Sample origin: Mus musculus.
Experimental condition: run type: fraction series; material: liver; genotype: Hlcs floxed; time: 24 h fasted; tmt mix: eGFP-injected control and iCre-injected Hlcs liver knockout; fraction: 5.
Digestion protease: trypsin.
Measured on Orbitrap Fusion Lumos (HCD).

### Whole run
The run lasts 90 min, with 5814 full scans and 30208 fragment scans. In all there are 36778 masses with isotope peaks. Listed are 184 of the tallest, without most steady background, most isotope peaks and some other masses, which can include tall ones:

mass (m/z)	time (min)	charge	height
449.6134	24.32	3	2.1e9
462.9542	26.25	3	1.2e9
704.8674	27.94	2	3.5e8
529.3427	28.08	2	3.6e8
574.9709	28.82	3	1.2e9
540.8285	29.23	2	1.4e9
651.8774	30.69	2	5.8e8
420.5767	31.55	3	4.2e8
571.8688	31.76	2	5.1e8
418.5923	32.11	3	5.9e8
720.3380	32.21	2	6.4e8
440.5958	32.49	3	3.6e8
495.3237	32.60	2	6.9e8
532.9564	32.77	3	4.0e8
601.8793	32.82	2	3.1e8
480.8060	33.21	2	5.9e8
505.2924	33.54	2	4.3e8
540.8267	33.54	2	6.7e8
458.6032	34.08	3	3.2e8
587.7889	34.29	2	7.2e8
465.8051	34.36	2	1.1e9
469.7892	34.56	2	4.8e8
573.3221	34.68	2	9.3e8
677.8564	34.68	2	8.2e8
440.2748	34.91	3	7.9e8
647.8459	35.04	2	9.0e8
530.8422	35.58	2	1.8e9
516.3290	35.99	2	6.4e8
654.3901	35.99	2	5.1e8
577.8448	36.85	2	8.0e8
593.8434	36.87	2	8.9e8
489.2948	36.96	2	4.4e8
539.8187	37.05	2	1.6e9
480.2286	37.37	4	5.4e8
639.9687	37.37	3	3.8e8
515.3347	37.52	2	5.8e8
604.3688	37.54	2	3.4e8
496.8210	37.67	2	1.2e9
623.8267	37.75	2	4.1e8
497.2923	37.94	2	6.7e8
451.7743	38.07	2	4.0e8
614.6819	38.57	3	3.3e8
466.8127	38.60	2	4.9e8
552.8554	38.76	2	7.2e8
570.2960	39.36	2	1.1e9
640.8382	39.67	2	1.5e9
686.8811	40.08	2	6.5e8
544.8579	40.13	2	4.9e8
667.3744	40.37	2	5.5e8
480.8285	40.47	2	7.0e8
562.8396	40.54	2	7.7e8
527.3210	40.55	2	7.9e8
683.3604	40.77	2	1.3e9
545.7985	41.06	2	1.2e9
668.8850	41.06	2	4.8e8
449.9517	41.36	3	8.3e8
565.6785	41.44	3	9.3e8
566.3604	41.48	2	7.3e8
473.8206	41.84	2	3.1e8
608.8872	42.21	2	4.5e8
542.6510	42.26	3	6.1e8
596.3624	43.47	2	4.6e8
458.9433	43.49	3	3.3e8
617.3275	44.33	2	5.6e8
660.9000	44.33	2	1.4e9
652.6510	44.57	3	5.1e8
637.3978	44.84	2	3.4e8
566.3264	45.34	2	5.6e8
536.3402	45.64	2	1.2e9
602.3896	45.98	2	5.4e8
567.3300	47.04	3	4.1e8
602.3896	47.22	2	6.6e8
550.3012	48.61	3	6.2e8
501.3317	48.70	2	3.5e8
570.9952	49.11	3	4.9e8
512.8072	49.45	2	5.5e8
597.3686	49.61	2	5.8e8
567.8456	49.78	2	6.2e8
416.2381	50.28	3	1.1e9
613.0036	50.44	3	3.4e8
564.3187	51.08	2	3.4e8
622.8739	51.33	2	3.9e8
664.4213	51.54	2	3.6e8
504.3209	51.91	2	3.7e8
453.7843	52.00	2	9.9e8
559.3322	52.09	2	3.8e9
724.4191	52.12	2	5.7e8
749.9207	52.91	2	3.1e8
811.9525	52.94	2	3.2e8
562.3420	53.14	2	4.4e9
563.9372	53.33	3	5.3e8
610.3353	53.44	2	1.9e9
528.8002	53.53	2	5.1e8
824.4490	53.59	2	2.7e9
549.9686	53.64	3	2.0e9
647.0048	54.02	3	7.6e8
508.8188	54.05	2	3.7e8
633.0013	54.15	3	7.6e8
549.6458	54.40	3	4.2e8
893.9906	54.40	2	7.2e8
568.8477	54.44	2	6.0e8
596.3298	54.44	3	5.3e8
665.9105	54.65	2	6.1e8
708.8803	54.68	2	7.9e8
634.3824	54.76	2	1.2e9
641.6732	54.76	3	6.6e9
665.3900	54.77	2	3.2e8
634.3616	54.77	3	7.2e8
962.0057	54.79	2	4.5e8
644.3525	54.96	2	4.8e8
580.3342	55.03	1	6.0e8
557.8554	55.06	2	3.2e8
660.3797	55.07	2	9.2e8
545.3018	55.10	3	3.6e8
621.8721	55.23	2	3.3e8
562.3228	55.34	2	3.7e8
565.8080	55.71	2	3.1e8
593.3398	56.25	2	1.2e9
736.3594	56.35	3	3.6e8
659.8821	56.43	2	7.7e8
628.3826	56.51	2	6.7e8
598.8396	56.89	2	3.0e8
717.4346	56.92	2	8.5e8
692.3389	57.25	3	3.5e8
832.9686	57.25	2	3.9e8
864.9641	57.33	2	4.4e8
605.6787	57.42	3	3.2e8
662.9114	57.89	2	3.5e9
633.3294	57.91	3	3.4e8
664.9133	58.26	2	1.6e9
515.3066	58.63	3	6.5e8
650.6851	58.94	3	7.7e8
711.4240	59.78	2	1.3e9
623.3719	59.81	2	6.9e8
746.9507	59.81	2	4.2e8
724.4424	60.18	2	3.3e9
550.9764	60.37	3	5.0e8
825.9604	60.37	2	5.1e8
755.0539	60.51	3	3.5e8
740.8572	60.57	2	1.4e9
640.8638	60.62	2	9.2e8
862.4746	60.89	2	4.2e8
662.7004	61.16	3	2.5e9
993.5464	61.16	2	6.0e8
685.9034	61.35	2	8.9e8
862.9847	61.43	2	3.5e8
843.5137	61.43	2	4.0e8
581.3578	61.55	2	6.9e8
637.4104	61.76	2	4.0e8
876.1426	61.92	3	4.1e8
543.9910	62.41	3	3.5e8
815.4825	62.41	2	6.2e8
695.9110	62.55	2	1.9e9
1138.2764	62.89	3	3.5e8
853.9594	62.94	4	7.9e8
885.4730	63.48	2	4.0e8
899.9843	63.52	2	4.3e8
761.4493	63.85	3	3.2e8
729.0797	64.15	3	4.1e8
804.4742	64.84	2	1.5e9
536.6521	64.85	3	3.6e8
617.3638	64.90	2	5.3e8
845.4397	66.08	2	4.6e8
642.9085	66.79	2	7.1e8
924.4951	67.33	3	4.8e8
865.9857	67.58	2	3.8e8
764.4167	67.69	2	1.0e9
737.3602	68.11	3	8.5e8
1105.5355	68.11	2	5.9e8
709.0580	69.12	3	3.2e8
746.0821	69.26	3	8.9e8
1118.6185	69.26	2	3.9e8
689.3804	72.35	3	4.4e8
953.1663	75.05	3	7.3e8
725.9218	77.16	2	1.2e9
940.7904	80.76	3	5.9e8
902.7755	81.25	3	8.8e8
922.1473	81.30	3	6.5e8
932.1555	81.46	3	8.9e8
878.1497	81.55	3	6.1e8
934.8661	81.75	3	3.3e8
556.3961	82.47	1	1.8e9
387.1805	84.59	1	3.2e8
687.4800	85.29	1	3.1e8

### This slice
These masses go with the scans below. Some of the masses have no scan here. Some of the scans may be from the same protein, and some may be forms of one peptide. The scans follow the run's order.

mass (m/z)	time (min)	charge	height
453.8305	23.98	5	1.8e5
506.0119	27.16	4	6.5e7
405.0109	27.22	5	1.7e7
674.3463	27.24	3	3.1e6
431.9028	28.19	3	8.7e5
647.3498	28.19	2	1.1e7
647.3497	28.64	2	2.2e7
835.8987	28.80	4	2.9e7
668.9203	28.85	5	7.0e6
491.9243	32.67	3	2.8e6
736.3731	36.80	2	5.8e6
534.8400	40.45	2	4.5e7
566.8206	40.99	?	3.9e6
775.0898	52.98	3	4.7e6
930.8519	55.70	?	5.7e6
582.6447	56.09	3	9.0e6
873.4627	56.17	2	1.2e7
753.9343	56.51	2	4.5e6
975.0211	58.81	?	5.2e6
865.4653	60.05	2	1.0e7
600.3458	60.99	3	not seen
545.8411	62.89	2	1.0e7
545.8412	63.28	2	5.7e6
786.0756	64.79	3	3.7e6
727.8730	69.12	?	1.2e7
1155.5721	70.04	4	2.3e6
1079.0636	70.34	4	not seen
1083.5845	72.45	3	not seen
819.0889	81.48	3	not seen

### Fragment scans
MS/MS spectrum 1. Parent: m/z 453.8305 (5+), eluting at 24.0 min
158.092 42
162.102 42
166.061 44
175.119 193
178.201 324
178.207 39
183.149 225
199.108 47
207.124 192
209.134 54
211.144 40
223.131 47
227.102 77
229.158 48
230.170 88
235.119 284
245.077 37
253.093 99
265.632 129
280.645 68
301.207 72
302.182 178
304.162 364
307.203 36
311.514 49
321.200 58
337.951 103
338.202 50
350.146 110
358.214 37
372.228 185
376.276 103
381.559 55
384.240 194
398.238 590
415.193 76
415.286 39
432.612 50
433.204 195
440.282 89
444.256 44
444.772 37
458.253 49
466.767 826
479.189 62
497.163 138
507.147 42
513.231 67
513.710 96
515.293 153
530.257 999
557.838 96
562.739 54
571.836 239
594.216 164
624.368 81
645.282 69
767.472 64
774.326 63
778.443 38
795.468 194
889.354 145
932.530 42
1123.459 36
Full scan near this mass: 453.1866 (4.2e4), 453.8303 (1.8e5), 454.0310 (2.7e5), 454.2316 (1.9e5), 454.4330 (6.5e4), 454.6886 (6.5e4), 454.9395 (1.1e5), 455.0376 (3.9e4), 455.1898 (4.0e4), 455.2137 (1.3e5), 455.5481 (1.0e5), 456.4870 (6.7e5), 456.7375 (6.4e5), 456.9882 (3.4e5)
Candidate: [TMT6plex]-ARPSPGHPLPHDEDPEER
Est. probability: 99%
From: RNA polymerase II-associated protein 1 (Rpap1, Q80TE0)
Matched peaks: 175.119 y1, 304.162 y2, 433.204 y3, 530.257 y4, 265.632 y4²⁺, 645.282 y5, 774.326 y6, 889.354 y7, 513.710 y8²⁺, 1123.459 y9, 301.207 b1, 229.158 b2²⁺, 321.200 b4²⁺, 795.468 b6, 398.238 b6²⁺, 932.530 b7, 466.767 b7²⁺, 311.514 b7³⁺, 515.293 b8²⁺, 571.836 b9²⁺, 381.559 b9³⁺, 158.092 y1-NH3, 415.193 y3-H2O, 513.231 y4-NH3, 440.282 b2-NH3, 624.368 b4-NH3, 778.443 b6-NH3, 458.253 b7-NH3²⁺, 767.472 a6, 183.149 int(PL-CO), 199.108 int(PE-CO), 207.124 int(HP-CO), 211.144 int(PL), 227.102 int(PE), 235.119 int(HP), 245.077 int(DE), 253.093 int(HD), 350.146 int(PHD), 479.189 int(PHDE), 497.163 int(HDED), 594.216 int(PHDED), 230.170 cleaved tag

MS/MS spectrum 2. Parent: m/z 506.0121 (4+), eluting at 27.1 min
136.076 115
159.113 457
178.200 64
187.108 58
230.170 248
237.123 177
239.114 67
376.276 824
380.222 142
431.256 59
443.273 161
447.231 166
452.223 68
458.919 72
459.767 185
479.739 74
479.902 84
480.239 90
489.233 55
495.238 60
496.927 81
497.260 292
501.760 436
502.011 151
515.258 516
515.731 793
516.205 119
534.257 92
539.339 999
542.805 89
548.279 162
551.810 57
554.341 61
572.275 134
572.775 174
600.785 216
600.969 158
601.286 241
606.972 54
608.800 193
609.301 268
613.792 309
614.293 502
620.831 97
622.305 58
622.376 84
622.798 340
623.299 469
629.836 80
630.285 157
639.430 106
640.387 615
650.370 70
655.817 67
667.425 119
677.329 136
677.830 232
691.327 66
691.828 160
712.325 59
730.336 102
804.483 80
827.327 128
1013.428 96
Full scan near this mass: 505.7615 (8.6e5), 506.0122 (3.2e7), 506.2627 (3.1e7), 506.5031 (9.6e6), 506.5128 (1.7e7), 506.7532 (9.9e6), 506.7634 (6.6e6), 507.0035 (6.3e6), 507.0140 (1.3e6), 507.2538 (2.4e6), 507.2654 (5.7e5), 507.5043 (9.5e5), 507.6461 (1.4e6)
Candidate: SVGRDDREDITHTYK[TMT6plex]
Est. probability: 99%
From: Protein-glutamine gamma-glutamyltransferase 2 (Tgm2, P21981)
Matched peaks: 376.276 y1, 539.339 y2, 640.387 y3, 187.108 b2, 515.258 b5, 630.285 b6, 515.731 b9²⁺, 572.275 b10²⁺, 622.798 b11²⁺, 691.327 b12²⁺, 622.376 y3-H2O, 380.222 y4-H2O²⁺, 1013.428 b9-NH3, 613.792 b11-H2O²⁺, 159.113 a2, 501.760 precursor-NH3⁴⁺, 239.114 int(TH), 516.205 int(DDRE), 136.076 imm(Y), 230.170 cleaved tag, 502.011 precursor-NH3⁴⁺+i, 572.775 b10²⁺+i, 623.299 b11²⁺+i

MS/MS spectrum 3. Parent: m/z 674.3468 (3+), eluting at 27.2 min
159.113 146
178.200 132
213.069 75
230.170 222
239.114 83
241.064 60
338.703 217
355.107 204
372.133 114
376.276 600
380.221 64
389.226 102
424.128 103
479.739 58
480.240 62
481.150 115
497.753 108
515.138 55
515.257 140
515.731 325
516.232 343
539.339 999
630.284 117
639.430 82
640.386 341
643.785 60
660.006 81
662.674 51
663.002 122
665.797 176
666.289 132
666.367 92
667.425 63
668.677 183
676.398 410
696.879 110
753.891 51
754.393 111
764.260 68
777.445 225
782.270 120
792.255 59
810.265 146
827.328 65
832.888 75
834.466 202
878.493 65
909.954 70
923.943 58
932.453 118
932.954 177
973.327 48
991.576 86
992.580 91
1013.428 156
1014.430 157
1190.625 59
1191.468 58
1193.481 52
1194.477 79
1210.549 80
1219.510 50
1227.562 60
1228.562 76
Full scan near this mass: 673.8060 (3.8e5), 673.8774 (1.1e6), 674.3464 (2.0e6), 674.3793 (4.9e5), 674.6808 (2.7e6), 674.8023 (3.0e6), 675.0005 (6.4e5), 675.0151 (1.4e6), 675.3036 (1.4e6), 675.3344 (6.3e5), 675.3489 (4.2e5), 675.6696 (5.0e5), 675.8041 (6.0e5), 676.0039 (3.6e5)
Same neutral mass as scan 2, at another charge and at about the same time. Recurring here: scan 2's b5, b6, b9²⁺, y1, y2 and y3.
Candidate: SVGRDDREDITHTYK[TMT6plex]
Est. probability: 99%
From: Protein-glutamine gamma-glutamyltransferase 2 (Tgm2, P21981)
Matched peaks: 376.276 y1, 539.339 y2, 640.386 y3, 777.445 y4, 389.226 y4²⁺, 878.493 y5, 991.576 y6, 753.891 y10²⁺, 515.257 b5, 630.284 b6, 515.731 b9²⁺, 380.221 y4-H2O²⁺, 1013.428 b9-NH3, 1227.562 b11-NH3, 159.113 a2, 668.677 precursor-NH3³⁺, 239.114 int(TH), 230.170 cleaved tag, 516.232 b9²⁺+i, 992.580 y6+i, 1014.430 b9-NH3+i, 1228.562 b11-NH3+i

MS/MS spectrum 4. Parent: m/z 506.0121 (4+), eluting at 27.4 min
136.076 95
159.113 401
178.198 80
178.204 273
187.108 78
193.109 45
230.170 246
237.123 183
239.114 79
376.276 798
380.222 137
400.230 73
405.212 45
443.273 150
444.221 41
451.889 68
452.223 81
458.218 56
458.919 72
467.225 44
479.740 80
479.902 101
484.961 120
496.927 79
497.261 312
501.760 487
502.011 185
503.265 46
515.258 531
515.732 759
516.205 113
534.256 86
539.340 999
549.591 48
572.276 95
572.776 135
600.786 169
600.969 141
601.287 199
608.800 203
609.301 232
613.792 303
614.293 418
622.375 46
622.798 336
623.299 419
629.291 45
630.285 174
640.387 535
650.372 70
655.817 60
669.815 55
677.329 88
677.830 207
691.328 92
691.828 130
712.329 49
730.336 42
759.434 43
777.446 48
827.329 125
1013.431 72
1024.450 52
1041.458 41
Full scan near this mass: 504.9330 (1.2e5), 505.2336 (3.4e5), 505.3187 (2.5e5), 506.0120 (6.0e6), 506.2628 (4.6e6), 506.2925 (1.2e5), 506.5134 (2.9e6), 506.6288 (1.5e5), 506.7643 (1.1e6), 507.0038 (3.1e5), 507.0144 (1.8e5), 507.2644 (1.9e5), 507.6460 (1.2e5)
The same precursor as scan 2 and at about the same time. Shared peaks include that scan's b6, b9²⁺, b10²⁺, b11²⁺, b12²⁺, y1, y2 and y3.
Candidate: SVGRDDREDITHTYK[TMT6plex]
Est. probability: 99%
From: Protein-glutamine gamma-glutamyltransferase 2 (Tgm2, P21981)
Matched peaks: 376.276 y1, 539.340 y2, 640.387 y3, 777.446 y4, 187.108 b2, 400.230 b4, 515.258 b5, 630.285 b6, 458.218 b8²⁺, 515.732 b9²⁺, 572.276 b10²⁺, 622.798 b11²⁺, 691.328 b12²⁺, 622.375 y3-H2O, 759.434 y4-H2O, 380.222 y4-H2O²⁺, 1013.431 b9-NH3, 613.792 b11-H2O²⁺, 159.113 a2, 501.760 precursor-NH3⁴⁺, 239.114 int(TH), 467.225 int(DITH), 516.205 int(DDRE), 136.076 imm(Y), 230.170 cleaved tag, 502.011 precursor-NH3⁴⁺+i, 614.293 b11-H2O²⁺+i, 623.299 b11²⁺+i, 691.828 b12²⁺+i

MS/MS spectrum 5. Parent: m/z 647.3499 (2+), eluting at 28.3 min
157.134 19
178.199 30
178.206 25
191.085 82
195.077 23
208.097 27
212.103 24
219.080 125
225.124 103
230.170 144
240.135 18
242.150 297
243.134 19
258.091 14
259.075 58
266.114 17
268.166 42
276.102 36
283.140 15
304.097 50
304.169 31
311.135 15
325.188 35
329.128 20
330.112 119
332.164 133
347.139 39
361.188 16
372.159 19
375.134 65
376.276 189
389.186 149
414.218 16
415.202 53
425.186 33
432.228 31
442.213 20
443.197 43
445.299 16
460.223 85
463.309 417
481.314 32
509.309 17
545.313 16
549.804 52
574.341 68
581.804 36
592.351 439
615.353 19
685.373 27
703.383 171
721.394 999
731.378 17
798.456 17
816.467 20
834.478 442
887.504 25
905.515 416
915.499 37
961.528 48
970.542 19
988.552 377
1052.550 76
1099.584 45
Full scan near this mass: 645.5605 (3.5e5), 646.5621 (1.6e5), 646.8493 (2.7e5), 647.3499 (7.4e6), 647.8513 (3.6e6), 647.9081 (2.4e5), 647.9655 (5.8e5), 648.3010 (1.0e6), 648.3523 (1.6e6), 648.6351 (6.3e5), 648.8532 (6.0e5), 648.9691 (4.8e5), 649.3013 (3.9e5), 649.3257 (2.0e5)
Candidate: LQM[Oxidation]AIEESK[TMT6plex]
Est. probability: 99%
From: Epsin-1 (Epn1, Q80VP1)
Matched peaks: 376.276 y1, 463.309 y2, 592.351 y3, 721.394 y4, 834.478 y5, 905.515 y6, 1052.550 y7, 242.150 b2, 389.186 b3, 460.223 b4, 445.299 y2-H2O, 574.341 y3-H2O, 703.383 y4-H2O, 816.467 y5-H2O, 887.504 y6-H2O, 988.552 y7-CH4SO, 581.804 y8-H2O²⁺, 225.124 b2-NH3, 325.188 b3-CH4SO, 372.159 b3-NH3, 442.213 b4-H2O, 443.197 b4-NH3, 509.309 b5-CH4SO, 361.188 a3, 432.228 a4, 615.353 precursor-CH4SO²⁺, 191.085 int(M[Oxidation]A-CO), 219.080 int(M[Oxidation]A), 243.134 int(IE), 276.102 int(QM[Oxidation]), 332.164 int(M[Oxidation]AI), 347.139 int(QM[Oxidation]A), 230.170 cleaved tag

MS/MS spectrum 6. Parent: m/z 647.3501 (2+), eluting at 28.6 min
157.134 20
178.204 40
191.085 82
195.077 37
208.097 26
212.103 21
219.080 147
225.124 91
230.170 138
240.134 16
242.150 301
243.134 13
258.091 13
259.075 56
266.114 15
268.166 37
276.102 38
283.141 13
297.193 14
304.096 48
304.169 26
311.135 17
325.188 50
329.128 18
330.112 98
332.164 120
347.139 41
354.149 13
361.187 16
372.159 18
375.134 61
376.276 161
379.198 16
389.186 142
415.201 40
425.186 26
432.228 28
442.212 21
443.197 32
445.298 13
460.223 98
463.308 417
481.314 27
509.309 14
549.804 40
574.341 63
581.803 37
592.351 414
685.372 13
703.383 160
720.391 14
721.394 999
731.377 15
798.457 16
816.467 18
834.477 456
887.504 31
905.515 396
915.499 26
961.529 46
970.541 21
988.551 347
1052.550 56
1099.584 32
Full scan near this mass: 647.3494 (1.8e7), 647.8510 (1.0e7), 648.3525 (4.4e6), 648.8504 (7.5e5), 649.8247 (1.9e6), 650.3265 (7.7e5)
The same precursor as scan 5 and at about the same time. The peaks in common include scan 5's b4, y1, y2, y3, y4, y5, y6 and y7.
Candidate: LQM[Oxidation]AIEESK[TMT6plex]
Est. probability: 99%
From: Epsin-1 (Epn1, Q80VP1)
Matched peaks: 376.276 y1, 463.308 y2, 592.351 y3, 721.394 y4, 834.477 y5, 905.515 y6, 1052.550 y7, 242.150 b2, 389.186 b3, 460.223 b4, 445.298 y2-H2O, 574.341 y3-H2O, 703.383 y4-H2O, 816.467 y5-H2O, 887.504 y6-H2O, 988.551 y7-CH4SO, 581.803 y8-H2O²⁺, 225.124 b2-NH3, 325.188 b3-CH4SO, 372.159 b3-NH3, 442.212 b4-H2O, 443.197 b4-NH3, 509.309 b5-CH4SO, 361.187 a3, 432.228 a4, 191.085 int(M[Oxidation]A-CO), 219.080 int(M[Oxidation]A), 243.134 int(IE), 276.102 int(QM[Oxidation]), 332.164 int(M[Oxidation]AI), 347.139 int(QM[Oxidation]A), 230.170 cleaved tag

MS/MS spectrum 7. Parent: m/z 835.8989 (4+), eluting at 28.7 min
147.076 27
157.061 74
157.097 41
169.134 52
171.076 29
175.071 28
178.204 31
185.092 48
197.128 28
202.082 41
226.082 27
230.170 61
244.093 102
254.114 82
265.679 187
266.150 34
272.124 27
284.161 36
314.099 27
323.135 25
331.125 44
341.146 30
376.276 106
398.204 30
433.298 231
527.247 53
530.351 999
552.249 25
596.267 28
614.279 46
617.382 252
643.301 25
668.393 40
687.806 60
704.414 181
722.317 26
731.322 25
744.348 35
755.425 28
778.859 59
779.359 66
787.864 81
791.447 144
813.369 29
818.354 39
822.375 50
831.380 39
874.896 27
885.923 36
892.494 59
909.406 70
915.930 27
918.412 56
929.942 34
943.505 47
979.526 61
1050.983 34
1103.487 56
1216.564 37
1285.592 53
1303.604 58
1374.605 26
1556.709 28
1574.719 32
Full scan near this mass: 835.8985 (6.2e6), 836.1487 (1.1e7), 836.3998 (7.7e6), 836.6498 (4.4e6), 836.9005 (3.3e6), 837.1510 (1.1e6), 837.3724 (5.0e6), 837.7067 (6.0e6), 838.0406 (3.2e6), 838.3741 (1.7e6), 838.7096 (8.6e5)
Candidate: SSSPSSPAAVNHHSSSDISPVSNESTSSSPGK[TMT6plex]
Est. probability: 90%
From: Peroxisomal membrane protein PEX14 (Pex14, Q9R0A0)
Matched peaks: 376.276 y1, 433.298 y2, 530.351 y3, 265.679 y3²⁺, 617.382 y4, 704.414 y5, 791.447 y6, 892.494 y7, 979.526 y8, 175.071 b2, 818.354 b17²⁺, 874.896 b18²⁺, 918.412 b19²⁺, 157.061 b2-H2O, 244.093 b3-H2O, 341.146 b4-H2O, 909.406 b19-H2O²⁺, 1050.983 b22-H2O²⁺, 147.076 a2, 157.097 int(SP-CO), 169.134 int(PV-CO), 185.092 int(SP), 197.128 int(PV), 202.082 int(SN), 254.114 int(SSP-H2O), 266.150 int(SPV-H2O), 272.124 int(SSP), 284.161 int(SPV), 331.125 int(SNE), 398.204 int(PVSN), 527.247 int(PVSNE), 614.279 int(PVSNES), 230.170 cleaved tag

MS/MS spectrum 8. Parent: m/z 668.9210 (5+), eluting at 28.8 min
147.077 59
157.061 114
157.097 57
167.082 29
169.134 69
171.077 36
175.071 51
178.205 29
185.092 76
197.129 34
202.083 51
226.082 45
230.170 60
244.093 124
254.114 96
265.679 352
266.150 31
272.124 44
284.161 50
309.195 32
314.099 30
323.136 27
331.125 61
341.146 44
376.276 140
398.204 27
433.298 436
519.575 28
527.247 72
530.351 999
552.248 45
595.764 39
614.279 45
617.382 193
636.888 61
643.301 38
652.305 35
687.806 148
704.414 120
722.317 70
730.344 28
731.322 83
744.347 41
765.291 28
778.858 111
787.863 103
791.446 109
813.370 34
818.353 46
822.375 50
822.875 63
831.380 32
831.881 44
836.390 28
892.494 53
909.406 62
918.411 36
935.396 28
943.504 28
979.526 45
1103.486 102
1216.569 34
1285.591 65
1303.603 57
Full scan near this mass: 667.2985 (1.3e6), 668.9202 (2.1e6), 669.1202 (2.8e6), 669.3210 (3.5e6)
Same neutral mass as scan 7, in a different charge state and at about the same time. Recurring here: scan 7's y2, y3, y3²⁺, y4, y5, y6, y7 and y8.
Candidate: SSSPSSPAAVNHHSSSDISPVSNESTSSSPGK[TMT6plex]
Est. probability: 90%
From: Peroxisomal membrane protein PEX14 (Pex14, Q9R0A0)
Matched peaks: 376.276 y1, 433.298 y2, 530.351 y3, 265.679 y3²⁺, 617.382 y4, 309.195 y4²⁺, 704.414 y5, 791.446 y6, 892.494 y7, 979.526 y8, 175.071 b2, 818.353 b17²⁺, 918.411 b19²⁺, 157.061 b2-H2O, 244.093 b3-H2O, 341.146 b4-H2O, 909.406 b19-H2O²⁺, 147.077 a2, 157.097 int(SP-CO), 167.082 int(SP-H2O), 169.134 int(PV-CO), 185.092 int(SP), 197.129 int(PV), 202.083 int(SN), 254.114 int(SSP-H2O), 266.150 int(SPV-H2O), 272.124 int(SSP), 284.161 int(SPV), 331.125 int(SNE), 398.204 int(PVSN), 527.247 int(PVSNE), 614.279 int(PVSNES), 230.170 cleaved tag

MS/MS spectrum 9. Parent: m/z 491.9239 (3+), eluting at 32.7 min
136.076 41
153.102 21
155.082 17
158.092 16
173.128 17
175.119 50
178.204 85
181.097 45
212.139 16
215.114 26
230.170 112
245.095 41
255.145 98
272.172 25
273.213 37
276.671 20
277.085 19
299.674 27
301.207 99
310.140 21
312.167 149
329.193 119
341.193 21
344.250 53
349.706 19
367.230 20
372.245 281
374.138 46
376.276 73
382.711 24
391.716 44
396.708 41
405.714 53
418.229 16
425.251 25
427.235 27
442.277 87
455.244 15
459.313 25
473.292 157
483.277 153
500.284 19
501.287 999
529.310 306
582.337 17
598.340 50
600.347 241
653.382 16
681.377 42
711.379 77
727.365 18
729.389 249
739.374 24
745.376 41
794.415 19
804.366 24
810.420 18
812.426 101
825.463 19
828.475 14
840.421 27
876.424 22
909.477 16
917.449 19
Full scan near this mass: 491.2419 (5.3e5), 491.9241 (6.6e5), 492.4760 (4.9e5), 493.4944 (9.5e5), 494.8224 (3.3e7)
Candidate: [TMT6plex]-AAEPM[Oxidation]EASLGPR
Est. probability: 99%
From: Thioredoxin domain-containing protein 15 (Txndc15, Q6P6J9)
Matched peaks: 175.119 y1, 272.172 y2, 329.193 y3, 442.277 y4, 529.310 y5, 600.347 y6, 729.389 y7, 876.424 y8, 301.207 b1, 372.245 b2, 501.287 b3, 598.340 b4, 745.376 b5, 158.092 y1-NH3, 255.145 y2-NH3, 312.167 y3-NH3, 425.251 y4-NH3, 582.337 y6-H2O, 711.379 y7-H2O, 812.426 y8-CH4SO, 909.477 y9-CH4SO, 483.277 b3-H2O, 681.377 b5-CH4SO, 727.365 b5-H2O, 810.420 b6-CH4SO, 273.213 a1, 344.250 a2, 473.292 a3, 155.082 int(GP), 245.095 int(PM[Oxidation]), 277.085 int(M[Oxidation]E), 374.138 int(EPM[Oxidation]), 230.170 cleaved tag

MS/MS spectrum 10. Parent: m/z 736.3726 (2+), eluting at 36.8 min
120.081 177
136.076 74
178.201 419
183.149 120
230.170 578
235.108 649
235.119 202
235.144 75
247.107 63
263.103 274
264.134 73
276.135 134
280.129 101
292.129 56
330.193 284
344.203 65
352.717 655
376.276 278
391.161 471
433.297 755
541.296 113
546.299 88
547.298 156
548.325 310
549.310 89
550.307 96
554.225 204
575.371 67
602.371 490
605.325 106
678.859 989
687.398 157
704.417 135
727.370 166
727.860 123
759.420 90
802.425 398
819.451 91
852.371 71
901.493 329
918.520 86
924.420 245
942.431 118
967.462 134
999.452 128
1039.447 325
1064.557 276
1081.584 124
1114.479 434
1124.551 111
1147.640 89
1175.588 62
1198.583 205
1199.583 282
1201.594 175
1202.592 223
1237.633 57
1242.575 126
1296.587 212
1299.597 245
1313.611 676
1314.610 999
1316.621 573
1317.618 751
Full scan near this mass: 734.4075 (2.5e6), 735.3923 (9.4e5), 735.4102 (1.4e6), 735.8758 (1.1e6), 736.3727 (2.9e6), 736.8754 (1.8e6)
Candidate: DFQYVDRDGK[TMT6plex]
Est. probability: 99%
From: Epsin-1 (Epn1, Q80VP1)
Matched peaks: 376.276 y1, 433.297 y2, 548.325 y3, 819.451 y5, 918.520 y6, 1081.584 y7, 541.296 y7²⁺, 605.325 y8²⁺, 678.859 y9²⁺, 263.103 b2, 391.161 b3, 554.225 b4, 924.420 b7, 1039.447 b8, 687.398 y4-NH3, 802.425 y5-NH3, 901.493 y6-NH3, 1064.557 y7-NH3, 235.108 a2, 727.370 precursor-H2O²⁺, 727.860 precursor-NH3²⁺, 264.134 int(QY-CO), 276.135 int(FQ), 292.129 int(QY), 120.081 imm(F), 136.076 imm(Y), 230.170 cleaved tag

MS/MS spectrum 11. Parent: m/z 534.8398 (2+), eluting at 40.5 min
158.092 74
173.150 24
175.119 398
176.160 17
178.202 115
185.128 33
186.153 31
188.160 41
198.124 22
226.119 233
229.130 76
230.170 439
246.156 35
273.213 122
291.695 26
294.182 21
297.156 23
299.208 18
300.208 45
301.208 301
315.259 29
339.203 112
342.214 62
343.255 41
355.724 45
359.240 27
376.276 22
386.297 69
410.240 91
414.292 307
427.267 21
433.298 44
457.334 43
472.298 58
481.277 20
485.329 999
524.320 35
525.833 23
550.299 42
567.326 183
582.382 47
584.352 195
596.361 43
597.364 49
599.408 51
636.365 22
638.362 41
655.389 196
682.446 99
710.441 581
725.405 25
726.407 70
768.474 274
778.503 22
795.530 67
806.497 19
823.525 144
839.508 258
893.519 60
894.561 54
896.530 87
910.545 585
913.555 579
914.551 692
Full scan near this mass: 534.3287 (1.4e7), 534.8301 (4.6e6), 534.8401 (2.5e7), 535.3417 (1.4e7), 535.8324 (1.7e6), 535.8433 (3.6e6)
Candidate: [TMT6plex]-ALAPQLAR
Est. probability: 99%
From: Sepiapterin reductase (Spr, Q64105)
Matched peaks: 175.119 y1, 246.156 y2, 359.240 y3, 584.352 y5, 655.389 y6, 768.474 y7, 301.208 b1, 414.292 b2, 485.329 b3, 582.382 b4, 710.441 b5, 823.525 b6, 894.561 b7, 158.092 y1-NH3, 229.130 y2-NH3, 342.214 y3-NH3, 567.326 y5-NH3, 638.362 y6-NH3, 806.497 b6-NH3, 273.213 a1, 386.297 a2, 457.334 a3, 682.446 a5, 795.530 a6, 525.833 precursor-H2O²⁺, 185.128 int(LA), 198.124 int(PQ-CO), 226.119 int(PQ), 297.156 int(APQ), 339.203 int(PQL), 410.240 int(LAPQ), 230.170 cleaved tag

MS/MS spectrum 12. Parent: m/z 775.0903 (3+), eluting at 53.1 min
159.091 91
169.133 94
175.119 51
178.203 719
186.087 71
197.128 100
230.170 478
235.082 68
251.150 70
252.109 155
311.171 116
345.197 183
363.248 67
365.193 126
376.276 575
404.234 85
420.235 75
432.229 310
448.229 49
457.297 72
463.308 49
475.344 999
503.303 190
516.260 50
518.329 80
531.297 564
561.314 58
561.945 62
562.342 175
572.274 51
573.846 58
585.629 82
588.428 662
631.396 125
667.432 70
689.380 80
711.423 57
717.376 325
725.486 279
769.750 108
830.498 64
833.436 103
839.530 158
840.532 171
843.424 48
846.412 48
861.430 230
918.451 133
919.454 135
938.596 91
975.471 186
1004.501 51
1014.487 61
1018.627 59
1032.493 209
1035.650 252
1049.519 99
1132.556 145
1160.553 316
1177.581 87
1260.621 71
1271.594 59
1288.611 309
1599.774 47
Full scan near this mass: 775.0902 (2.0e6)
Candidate: [TMT6plex]-DSVWGSGGGQQPVNHLVK[TMT6plex]
Est. probability: 99%
From: Programmed cell death protein 4 (Pdcd4, Q61823)
Matched peaks: 376.276 y1, 475.344 y2, 588.428 y3, 725.486 y4, 363.248 y4²⁺, 839.530 y5, 938.596 y6, 1035.650 y7, 518.329 y7²⁺, 345.197 b1, 432.229 b2, 531.297 b3, 717.376 b4, 861.430 b6, 918.451 b7, 975.471 b8, 1032.493 b9, 1160.553 b10, 1288.611 b11, 1018.627 y7-NH3, 573.846 y8-NH3²⁺, 843.424 b6-H2O, 1014.487 b9-H2O, 1271.594 b11-NH3, 404.234 a2, 503.303 a3, 689.380 a4, 833.436 a6, 1004.501 a9, 1132.556 a10, 1260.621 a11, 169.133 int(PV-CO), 186.087 int(GQ), 197.128 int(PV), 251.150 int(HL), 252.109 int(NH), 311.171 int(PVN), 365.193 int(NHL), 448.229 int(PVNH), 561.314 int(PVNHL), 159.091 imm(W), 230.170 cleaved tag, 840.532 y5+i, 919.454 b7+i

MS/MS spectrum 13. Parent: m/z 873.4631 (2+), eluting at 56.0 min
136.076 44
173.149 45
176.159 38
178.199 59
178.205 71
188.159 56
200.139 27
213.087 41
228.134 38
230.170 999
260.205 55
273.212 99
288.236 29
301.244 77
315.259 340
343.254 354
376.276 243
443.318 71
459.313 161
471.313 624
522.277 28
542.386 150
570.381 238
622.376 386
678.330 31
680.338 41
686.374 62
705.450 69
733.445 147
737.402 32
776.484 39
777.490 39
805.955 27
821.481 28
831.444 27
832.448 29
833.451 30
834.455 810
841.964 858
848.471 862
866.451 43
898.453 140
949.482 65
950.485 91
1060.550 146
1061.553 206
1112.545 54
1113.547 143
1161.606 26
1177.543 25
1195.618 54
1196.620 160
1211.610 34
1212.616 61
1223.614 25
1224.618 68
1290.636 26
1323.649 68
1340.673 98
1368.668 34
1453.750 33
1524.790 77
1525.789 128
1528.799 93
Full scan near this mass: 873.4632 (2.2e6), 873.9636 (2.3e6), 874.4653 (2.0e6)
Candidate: [TMT6plex]-IQVYDPDYM[Oxidation]K[TMT6plex]
Est. probability: 99%
From: Cytochrome P450 4A12A (Cyp4a12a, Q91WL5) (or a close relative)
Matched peaks: 376.276 y1, 686.374 y3, 898.453 y5, 343.254 b1, 471.313 b2, 570.381 b3, 733.445 b4, 848.471 b5, 1060.550 b7, 1223.614 b8, 459.313 y2-CH4SO, 622.376 y3-CH4SO, 737.402 y4-CH4SO, 834.455 y5-CH4SO, 949.482 y6-CH4SO, 1112.545 y7-CH4SO, 1211.610 y8-CH4SO, 831.444 b5-NH3, 315.259 a1, 443.318 a2, 542.386 a3, 705.450 a4, 1195.618 a8, 136.076 imm(Y), 230.170 cleaved tag

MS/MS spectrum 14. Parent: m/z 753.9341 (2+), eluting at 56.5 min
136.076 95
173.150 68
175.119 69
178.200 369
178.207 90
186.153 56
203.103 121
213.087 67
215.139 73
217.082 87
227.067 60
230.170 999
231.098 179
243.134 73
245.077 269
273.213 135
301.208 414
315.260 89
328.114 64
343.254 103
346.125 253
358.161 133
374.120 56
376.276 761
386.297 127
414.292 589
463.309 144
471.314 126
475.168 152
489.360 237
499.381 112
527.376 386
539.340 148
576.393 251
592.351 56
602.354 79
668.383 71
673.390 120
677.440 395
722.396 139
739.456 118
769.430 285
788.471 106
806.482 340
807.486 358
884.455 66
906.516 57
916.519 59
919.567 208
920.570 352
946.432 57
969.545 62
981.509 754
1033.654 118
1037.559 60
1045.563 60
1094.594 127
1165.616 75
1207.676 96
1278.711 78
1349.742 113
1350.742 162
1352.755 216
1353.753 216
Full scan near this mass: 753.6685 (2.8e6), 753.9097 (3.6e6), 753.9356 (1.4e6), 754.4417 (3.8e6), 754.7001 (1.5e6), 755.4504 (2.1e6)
Compared with scan 6, the neutral mass is about 213.17 Da heavier. The peaks in common include scan 6's y1, y2 and y3. Moved by the same mass: scan 6's b3 to 602.354, b4 to 673.390.
Candidate: [TMT6plex]-LQMAIEESK[TMT6plex]
Est. probability: 90%
From: Epsin-1 (Epn1, Q80VP1)
Matched peaks: 376.276 y1, 463.309 y2, 592.351 y3, 343.254 b1, 471.314 b2, 602.354 b3, 673.390 b4, 315.260 a1, 230.170 cleaved tag

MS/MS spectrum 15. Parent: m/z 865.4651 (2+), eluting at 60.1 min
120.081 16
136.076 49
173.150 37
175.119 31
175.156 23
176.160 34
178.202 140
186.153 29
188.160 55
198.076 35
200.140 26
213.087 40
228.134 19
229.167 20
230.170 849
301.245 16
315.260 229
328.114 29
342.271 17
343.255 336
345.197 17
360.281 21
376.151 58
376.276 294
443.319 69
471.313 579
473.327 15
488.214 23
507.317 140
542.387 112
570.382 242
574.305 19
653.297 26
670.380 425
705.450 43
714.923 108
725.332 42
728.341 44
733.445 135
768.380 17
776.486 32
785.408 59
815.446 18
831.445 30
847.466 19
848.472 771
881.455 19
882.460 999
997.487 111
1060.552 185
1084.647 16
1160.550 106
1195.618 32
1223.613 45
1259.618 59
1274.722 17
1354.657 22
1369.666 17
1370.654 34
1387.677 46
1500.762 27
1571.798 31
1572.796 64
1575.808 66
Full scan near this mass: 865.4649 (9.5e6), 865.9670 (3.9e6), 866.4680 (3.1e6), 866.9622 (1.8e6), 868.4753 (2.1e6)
Against scan 13, this peptide measures about 16.00 Da lighter. The peaks in common include scan 13's b1, b2, b3, b4, b5, b7, b8 and y1. Moved by the same mass: scan 13's y3 to 670.380, y5 to 882.460.
Candidate: [TMT6plex]-IQVYDPDYMK[TMT6plex]
Est. probability: 99%
From: Cytochrome P450 4A12A (Cyp4a12a, Q91WL5) (or a close relative)
Matched peaks: 376.276 y1, 507.317 y2, 670.380 y3, 785.408 y4, 882.460 y5, 997.487 y6, 1160.550 y7, 1259.618 y8, 1387.677 y9, 343.255 b1, 471.313 b2, 570.382 b3, 733.445 b4, 848.472 b5, 1060.552 b7, 1223.613 b8, 1354.657 b9, 768.380 y4-NH3, 1369.666 y9-H2O, 1370.654 y9-NH3, 831.445 b5-NH3, 315.260 a1, 443.319 a2, 542.387 a3, 705.450 a4, 1195.618 a8, 200.140 int(QV-CO), 213.087 int(DP), 228.134 int(QV), 328.114 int(DPD), 376.151 int(YDP), 136.076 imm(Y), 230.170 cleaved tag

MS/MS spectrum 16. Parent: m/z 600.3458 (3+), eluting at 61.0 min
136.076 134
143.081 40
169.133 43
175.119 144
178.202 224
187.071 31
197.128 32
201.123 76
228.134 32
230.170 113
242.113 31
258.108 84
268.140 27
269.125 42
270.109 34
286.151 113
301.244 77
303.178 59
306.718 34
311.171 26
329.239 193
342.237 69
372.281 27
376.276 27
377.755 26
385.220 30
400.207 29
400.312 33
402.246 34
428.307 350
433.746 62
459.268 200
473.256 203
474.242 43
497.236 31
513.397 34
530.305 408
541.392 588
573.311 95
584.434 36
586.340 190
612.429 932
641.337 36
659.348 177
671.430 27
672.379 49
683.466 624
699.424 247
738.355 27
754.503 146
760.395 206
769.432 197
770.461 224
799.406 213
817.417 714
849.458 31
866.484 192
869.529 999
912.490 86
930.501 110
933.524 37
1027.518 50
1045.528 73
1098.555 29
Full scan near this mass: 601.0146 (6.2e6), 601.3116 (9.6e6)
Candidate: [TMT6plex]-VVLAAADLGTEAGVQR
Est. probability: 99%
From: Sepiapterin reductase (Spr, Q64105)
Matched peaks: 175.119 y1, 303.178 y2, 402.246 y3, 459.268 y4, 530.305 y5, 659.348 y6, 760.395 y7, 817.417 y8, 930.501 y9, 1045.528 y10, 329.239 b1, 428.307 b2, 541.392 b3, 612.429 b4, 683.466 b5, 754.503 b6, 869.529 b7, 286.151 y2-NH3, 385.220 y3-NH3, 641.337 y6-H2O, 799.406 y8-H2O, 400.207 y8-H2O²⁺, 912.490 y9-H2O, 1027.518 y10-H2O, 1098.555 y11-H2O, 301.244 a1, 400.312 a2, 513.397 a3, 584.434 a4, 143.081 int(AA), 187.071 int(AD), 228.134 int(VQ), 258.108 int(AAD), 230.170 cleaved tag

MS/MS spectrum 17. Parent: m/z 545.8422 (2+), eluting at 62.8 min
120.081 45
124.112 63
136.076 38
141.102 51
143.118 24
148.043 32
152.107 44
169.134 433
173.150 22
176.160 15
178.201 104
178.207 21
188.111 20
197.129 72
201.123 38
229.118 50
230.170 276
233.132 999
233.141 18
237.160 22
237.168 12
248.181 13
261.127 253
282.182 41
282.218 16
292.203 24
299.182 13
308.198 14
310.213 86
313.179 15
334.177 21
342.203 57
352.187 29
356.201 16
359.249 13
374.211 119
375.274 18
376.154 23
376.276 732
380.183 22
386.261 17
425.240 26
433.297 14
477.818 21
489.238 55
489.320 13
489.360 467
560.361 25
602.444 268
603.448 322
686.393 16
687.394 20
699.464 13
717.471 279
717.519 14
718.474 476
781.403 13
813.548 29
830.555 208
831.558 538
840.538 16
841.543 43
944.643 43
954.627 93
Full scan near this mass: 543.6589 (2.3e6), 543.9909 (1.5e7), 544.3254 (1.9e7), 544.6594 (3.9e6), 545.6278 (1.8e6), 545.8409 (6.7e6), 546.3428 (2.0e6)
Candidate: M[Oxidation]ILDLLK[TMT6plex]
Est. probability: 50%
Runners-up: M[Oxidation]LLDILK[TMT6plex], 50%
The sequence fits with Ile and with Leu.
From: Programmed cell death protein 4 (Pdcd4, Q61823) (or a close relative)
Matched peaks for the first candidate: 376.276 y1, 489.360 y2, 602.444 y3, 717.471 y4, 830.555 y5, 261.127 b2, 374.211 b3, 489.238 b4, 359.249 y1-NH3, 699.464 y4-H2O, 197.129 b2-CH4SO, 310.213 b3-CH4SO, 356.201 b3-H2O, 425.240 b4-CH4SO, 233.132 a2, 201.123 int(LD-CO), 229.118 int(LD), 342.203 int(ILD), 230.170 cleaved tag

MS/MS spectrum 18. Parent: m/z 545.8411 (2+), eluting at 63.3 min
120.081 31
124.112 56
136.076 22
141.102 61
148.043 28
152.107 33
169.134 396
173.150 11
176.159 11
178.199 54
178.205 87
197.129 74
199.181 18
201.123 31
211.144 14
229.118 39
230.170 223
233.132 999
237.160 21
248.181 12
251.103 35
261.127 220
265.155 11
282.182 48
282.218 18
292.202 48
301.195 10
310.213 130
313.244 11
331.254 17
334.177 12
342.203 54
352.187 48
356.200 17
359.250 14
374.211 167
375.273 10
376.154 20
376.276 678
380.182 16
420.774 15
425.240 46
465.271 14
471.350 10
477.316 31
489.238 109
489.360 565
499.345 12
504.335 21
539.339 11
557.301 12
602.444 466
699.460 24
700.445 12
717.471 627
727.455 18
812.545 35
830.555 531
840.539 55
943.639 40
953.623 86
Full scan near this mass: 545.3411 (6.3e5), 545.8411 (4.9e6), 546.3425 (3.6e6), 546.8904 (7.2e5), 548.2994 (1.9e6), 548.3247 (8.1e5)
Candidate: M[Oxidation]ILDLLK[TMT6plex]
Est. probability: 50%
Runners-up: M[Oxidation]LLDILK[TMT6plex], 50%
The sequence fits with Ile and with Leu.
From: Programmed cell death protein 4 (Pdcd4, Q61823) (or a close relative)
Matched peaks for the first candidate: 376.276 y1, 489.360 y2, 602.444 y3, 717.471 y4, 830.555 y5, 943.639 y6, 261.127 b2, 374.211 b3, 489.238 b4, 359.250 y1-NH3, 471.350 y2-H2O, 699.460 y4-H2O, 700.445 y4-NH3, 812.545 y5-H2O, 197.129 b2-CH4SO, 310.213 b3-CH4SO, 356.200 b3-H2O, 425.240 b4-CH4SO, 233.132 a2, 201.123 int(LD-CO), 229.118 int(LD), 342.203 int(ILD), 230.170 cleaved tag

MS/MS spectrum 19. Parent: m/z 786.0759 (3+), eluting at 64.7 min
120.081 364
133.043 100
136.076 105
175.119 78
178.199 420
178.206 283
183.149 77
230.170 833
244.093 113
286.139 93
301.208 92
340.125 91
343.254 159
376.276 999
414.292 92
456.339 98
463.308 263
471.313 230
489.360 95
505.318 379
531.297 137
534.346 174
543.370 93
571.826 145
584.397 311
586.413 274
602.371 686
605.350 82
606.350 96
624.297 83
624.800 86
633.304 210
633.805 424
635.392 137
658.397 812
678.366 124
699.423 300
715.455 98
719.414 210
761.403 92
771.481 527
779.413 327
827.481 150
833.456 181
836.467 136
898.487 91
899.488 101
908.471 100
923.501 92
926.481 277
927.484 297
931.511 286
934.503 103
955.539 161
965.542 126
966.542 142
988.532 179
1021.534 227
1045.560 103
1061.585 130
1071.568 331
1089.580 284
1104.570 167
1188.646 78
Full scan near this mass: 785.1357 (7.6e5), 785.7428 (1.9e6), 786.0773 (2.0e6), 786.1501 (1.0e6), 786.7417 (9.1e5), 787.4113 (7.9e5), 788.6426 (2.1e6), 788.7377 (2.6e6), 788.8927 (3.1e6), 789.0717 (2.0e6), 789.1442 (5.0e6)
Candidate: [TMT6plex]-LLSDLC[Carbamidomethyl]GTVM[Oxidation]STNDVEK[TMT6plex]
Est. probability: 99%
From: Programmed cell death protein 4 (Pdcd4, Q61823)
Matched peaks: 376.276 y1, 505.318 y2, 719.414 y4, 833.456 y5, 934.503 y6, 1021.534 y7, 343.254 b1, 456.339 b2, 543.370 b3, 658.397 b4, 771.481 b5, 931.511 b6, 988.532 b7, 1089.580 b8, 1188.646 b9, 1104.570 y8-CH4SO, 1071.568 b8-H2O, 1061.585 a8, 133.043 imm(C(cam)), 230.170 cleaved tag

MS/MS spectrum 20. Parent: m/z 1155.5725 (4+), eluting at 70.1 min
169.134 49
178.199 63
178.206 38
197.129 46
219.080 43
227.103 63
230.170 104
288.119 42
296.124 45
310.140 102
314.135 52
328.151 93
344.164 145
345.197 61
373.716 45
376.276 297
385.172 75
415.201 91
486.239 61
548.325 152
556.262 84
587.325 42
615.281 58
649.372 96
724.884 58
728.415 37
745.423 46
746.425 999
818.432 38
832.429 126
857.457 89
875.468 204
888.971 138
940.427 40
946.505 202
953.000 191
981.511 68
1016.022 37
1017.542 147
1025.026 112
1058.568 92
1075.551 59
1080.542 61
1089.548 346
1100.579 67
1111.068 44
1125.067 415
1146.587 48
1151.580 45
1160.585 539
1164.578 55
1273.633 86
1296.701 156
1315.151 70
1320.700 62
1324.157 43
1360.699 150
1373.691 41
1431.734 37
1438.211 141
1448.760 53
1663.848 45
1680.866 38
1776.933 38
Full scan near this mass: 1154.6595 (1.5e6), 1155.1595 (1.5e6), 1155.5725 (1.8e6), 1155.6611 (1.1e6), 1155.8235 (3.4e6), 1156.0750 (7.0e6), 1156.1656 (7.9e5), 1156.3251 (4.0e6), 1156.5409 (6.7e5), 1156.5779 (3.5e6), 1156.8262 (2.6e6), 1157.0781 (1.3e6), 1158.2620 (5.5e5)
Candidate: [TMT6plex]-DLESLRDYVQSQLQGSEAAPETVEPSEAPVM[Oxidation]AAEPTGDK[TMT6plex]
Est. probability: 99%
From: Thioredoxin domain-containing protein 5 (Txndc5, Q91W90)
Matched peaks: 376.276 y1, 548.325 y3, 649.372 y4, 746.425 y5, 373.716 y5²⁺, 875.468 y6, 946.505 y7, 1017.542 y8, 1164.578 y9, 1360.699 y11, 1431.734 y12, 345.197 b1, 587.325 b3, 1058.568 b7, 1320.700 b9, 1448.760 b10, 724.884 b10²⁺, 1663.848 b12, 832.429 b12²⁺, 1776.933 b13, 888.971 b13²⁺, 953.000 b14²⁺, 981.511 b15²⁺, 1025.026 b16²⁺, 1089.548 b17²⁺, 1125.067 b18²⁺, 1160.585 b19²⁺, 1273.633 b21²⁺, 1324.157 b22²⁺, 1373.691 b23²⁺, 1438.211 b24²⁺, 728.415 y5-H2O, 857.457 y6-H2O, 1100.579 y9-CH4SO, 1296.701 y11-CH4SO, 1680.866 y15-CH4SO, 1016.022 b16-H2O²⁺, 1080.542 b17-H2O²⁺, 1151.580 b19-H2O²⁺, 1315.151 b22-H2O²⁺, 169.134 int(PV-CO), 197.129 int(PV), 219.080 int(M[Oxidation]A), 227.103 int(PE), 288.119 int(SEA), 296.124 int(EPS-H2O), 310.140 int(PET-H2O), 314.135 int(EPS), 328.151 int(PET), 344.164 int(PVM[Oxidation]), 385.172 int(PSEA), 415.201 int(APVM[Oxidation]), 486.239 int(PVM[Oxidation]AA), 556.262 int(PETVE), 615.281 int(PVM[Oxidation]AAE), 230.170 cleaved tag

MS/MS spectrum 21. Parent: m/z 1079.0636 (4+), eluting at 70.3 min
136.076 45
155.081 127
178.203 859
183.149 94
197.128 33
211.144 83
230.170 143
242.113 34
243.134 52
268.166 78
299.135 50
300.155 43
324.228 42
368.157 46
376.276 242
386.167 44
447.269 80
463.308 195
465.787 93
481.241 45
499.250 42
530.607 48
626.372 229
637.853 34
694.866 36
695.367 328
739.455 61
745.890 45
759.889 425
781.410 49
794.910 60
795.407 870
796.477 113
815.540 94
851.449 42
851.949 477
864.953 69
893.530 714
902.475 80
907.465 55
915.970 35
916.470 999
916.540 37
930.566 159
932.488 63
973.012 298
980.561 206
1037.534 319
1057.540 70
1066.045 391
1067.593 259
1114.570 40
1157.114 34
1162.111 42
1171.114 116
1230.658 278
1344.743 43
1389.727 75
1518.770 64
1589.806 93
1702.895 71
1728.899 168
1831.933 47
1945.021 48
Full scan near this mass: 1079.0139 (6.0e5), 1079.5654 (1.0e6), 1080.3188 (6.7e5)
Candidate: [TMT6plex]-K[TMT6plex]LDDQSEDEALELEGPLIMPGSGSIYSSPGLYSK[TMT6plex]
Est. probability: 99%
From: Fermitin family homolog 2 (Fermt2, Q8CIB5)
Matched peaks: 376.276 y1, 463.308 y2, 626.372 y3, 739.455 y4, 796.477 y5, 893.530 y6, 447.269 y6²⁺, 980.561 y7, 1067.593 y8, 1230.658 y9, 1728.899 y15, 864.953 y15²⁺, 815.540 b3, 930.566 b4, 465.787 b4²⁺, 637.853 b7²⁺, 1389.727 b8, 695.367 b8²⁺, 1518.770 b9, 759.889 b9²⁺, 1589.806 b10, 795.407 b10²⁺, 1702.895 b11, 851.949 b11²⁺, 1831.933 b12, 916.470 b12²⁺, 1945.021 b13, 973.012 b13²⁺, 1037.534 b14²⁺, 1066.045 b15²⁺, 1114.570 b16²⁺, 1171.114 b17²⁺, 907.465 b12-H2O²⁺, 1057.540 b15-NH3²⁺, 1162.111 b17-H2O²⁺, 155.081 int(GP), 183.149 int(PL-CO), 211.144 int(PL), 242.113 int(PGS), 243.134 int(LE), 268.166 int(GPL), 299.135 int(PGSG), 300.155 int(LEG), 324.228 int(PLI), 386.167 int(PGSGS), 499.250 int(PGSGSI), 136.076 imm(Y), 230.170 cleaved tag

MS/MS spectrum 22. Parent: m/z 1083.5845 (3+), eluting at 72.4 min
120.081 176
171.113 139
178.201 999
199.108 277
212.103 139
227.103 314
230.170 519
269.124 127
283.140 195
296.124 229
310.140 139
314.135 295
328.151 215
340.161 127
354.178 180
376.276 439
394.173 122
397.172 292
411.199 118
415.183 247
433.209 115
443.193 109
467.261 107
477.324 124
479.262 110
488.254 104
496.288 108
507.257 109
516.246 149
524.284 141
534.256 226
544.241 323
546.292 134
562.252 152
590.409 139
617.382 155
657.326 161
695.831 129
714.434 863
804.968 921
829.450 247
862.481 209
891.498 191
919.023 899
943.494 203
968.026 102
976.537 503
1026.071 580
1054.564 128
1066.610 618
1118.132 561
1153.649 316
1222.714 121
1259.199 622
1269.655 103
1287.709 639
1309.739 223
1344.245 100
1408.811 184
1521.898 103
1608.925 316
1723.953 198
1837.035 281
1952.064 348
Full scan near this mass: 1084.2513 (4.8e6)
Candidate: TPESFLGPNAALVDLDSLVSRPGPTPPGSK[TMT6plex]
Est. probability: 99%
From: Epsin-1 (Epn1, Q80VP1)
Matched peaks: 376.276 y1, 617.382 y4, 714.434 y5, 1066.610 y9, 1222.714 y10, 1309.739 y11, 1408.811 y12, 1521.898 y13, 1608.925 y14, 804.968 y14²⁺, 1723.953 y15, 862.481 y15²⁺, 1837.035 y16, 919.023 y16²⁺, 1952.064 y17, 976.537 y17²⁺, 1026.071 y18²⁺, 1118.132 y20²⁺, 1153.649 y21²⁺, 1259.199 y23²⁺, 1287.709 y24²⁺, 1344.245 y25²⁺, 199.108 b2, 328.151 b3, 415.183 b4, 562.252 b5, 968.026 y17-NH3²⁺, 310.140 b3-H2O, 397.172 b4-H2O, 544.241 b5-H2O, 657.326 b6-H2O, 171.113 a2, 534.256 a5, 212.103 int(PN), 227.103 int(PE), 269.124 int(GPN), 283.140 int(PNA), 296.124 int(PES-H2O), 314.135 int(PES), 340.161 int(GPNA), 354.178 int(PNAA), 467.261 int(PNAAL), 120.081 imm(F), 230.170 cleaved tag

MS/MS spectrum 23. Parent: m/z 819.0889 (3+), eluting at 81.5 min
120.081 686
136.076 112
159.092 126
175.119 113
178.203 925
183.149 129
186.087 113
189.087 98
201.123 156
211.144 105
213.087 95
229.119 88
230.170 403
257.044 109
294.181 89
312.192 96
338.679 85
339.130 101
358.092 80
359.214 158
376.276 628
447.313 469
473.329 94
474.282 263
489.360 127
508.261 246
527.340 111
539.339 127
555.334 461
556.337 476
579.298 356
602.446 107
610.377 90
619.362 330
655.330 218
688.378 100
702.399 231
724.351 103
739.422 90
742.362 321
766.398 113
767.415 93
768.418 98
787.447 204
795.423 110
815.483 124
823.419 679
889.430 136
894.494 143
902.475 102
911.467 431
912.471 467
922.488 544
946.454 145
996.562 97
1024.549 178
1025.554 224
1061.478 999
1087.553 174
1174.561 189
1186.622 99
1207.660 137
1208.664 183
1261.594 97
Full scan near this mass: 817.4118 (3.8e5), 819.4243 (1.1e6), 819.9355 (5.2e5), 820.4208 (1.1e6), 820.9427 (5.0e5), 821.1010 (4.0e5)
Candidate: [TMT6plex]-YDAPFVFAEVNADVVDWIR
Est. probability: 99%
From: Protein-glutamine gamma-glutamyltransferase 2 (Tgm2, P21981)
Matched peaks: 175.119 y1, 474.282 y3, 688.378 y5, 787.447 y6, 902.475 y7, 1087.553 y9, 1186.622 y10, 508.261 b2, 579.298 b3, 823.419 b5, 922.488 b6, 795.423 a5, 894.494 a6, 120.081 imm(F), 136.076 imm(Y), 159.092 imm(W), 230.170 cleaved tag

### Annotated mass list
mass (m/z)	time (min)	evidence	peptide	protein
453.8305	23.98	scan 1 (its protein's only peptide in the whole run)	[TMT6plex]-ARPSPGHPLPHDEDPEER	Rpap1 (rests on one peptide)
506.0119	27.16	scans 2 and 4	SVGRDDREDITHTYK[TMT6plex]	Tgm2
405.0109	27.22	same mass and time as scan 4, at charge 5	SVGRDDREDITHTYK[TMT6plex]	Tgm2
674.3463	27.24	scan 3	SVGRDDREDITHTYK[TMT6plex]	Tgm2
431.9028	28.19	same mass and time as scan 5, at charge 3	LQM[Oxidation]AIEESK[TMT6plex]	Epn1
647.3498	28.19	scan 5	LQM[Oxidation]AIEESK[TMT6plex]	Epn1
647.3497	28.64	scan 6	LQM[Oxidation]AIEESK[TMT6plex]	Epn1
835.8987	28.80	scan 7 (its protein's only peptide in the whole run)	SSSPSSPAAVNHHSSSDISPVSNESTSSSPGK[TMT6plex]	Pex14 (rests on one peptide)
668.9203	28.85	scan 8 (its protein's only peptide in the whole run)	SSSPSSPAAVNHHSSSDISPVSNESTSSSPGK[TMT6plex]	Pex14 (rests on one peptide)
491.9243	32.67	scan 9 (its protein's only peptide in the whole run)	[TMT6plex]-AAEPM[Oxidation]EASLGPR	Txndc15 (rests on one peptide)
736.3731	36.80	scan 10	DFQYVDRDGK[TMT6plex]	Epn1
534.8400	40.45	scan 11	[TMT6plex]-ALAPQLAR	Spr
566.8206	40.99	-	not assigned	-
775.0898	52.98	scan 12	[TMT6plex]-DSVWGSGGGQQPVNHLVK[TMT6plex]	Pdcd4
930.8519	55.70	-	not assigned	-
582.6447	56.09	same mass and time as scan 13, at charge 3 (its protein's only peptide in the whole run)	[TMT6plex]-IQVYDPDYM[Oxidation]K[TMT6plex]	Cyp4a12a (or a close relative) (rests on one peptide)
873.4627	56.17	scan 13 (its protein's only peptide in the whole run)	[TMT6plex]-IQVYDPDYM[Oxidation]K[TMT6plex]	Cyp4a12a (or a close relative) (rests on one peptide)
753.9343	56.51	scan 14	[TMT6plex]-LQMAIEESK[TMT6plex]	Epn1
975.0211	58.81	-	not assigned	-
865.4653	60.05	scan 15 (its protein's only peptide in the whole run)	[TMT6plex]-IQVYDPDYMK[TMT6plex]	Cyp4a12a (or a close relative) (rests on one peptide)
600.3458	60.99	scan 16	[TMT6plex]-VVLAAADLGTEAGVQR	Spr
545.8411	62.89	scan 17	M[Oxidation]ILDLLK[TMT6plex] (I or L uncertain)	Pdcd4 (or a close relative)
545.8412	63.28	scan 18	M[Oxidation]ILDLLK[TMT6plex] (I or L uncertain)	Pdcd4 (or a close relative)
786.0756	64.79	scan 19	[TMT6plex]-LLSDLC[Carbamidomethyl]GTVM[Oxidation]STNDVEK[TMT6plex]	Pdcd4
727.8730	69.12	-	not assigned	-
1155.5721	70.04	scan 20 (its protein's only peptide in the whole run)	[TMT6plex]-DLESLRDYVQSQLQGSEAAPETVEPSEAPVM[Oxidation]AAEPTGDK[TMT6plex]	Txndc5 (rests on one peptide)
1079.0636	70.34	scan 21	[TMT6plex]-K[TMT6plex]LDDQSEDEALELEGPLIMPGSGSIYSSPGLYSK[TMT6plex]	Fermt2
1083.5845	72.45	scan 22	TPESFLGPNAALVDLDSLVSRPGPTPPGSK[TMT6plex]	Epn1
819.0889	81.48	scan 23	[TMT6plex]-YDAPFVFAEVNADVVDWIR	Tgm2

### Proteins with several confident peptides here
- Scans 2, 3, 4 and 23: 2 peptides of Protein-glutamine gamma-glutamyltransferase 2 (Tgm2, P21981). These scans cover residues 388-406 and 430-444 of its 686 residues.
- Scans 5, 6, 10, 14 and 22: 3 peptides of Epsin-1 (Epn1, Q80VP1). These scans cover residues 108-117, 238-246 and 469-498 of its 575 residues.
- Scans 11 and 16: 2 peptides of Sepiapterin reductase (Spr, Q64105). These scans cover residues 23-30 and 64-79 of its 261 residues.
- Scans 12, 17, 18 and 19: 3 peptides of Programmed cell death protein 4 (Pdcd4, Q61823). These scans cover residues 222-238, 312-329 and 382-388 of its 469 residues. 1 of the peptides could also come from a close relative.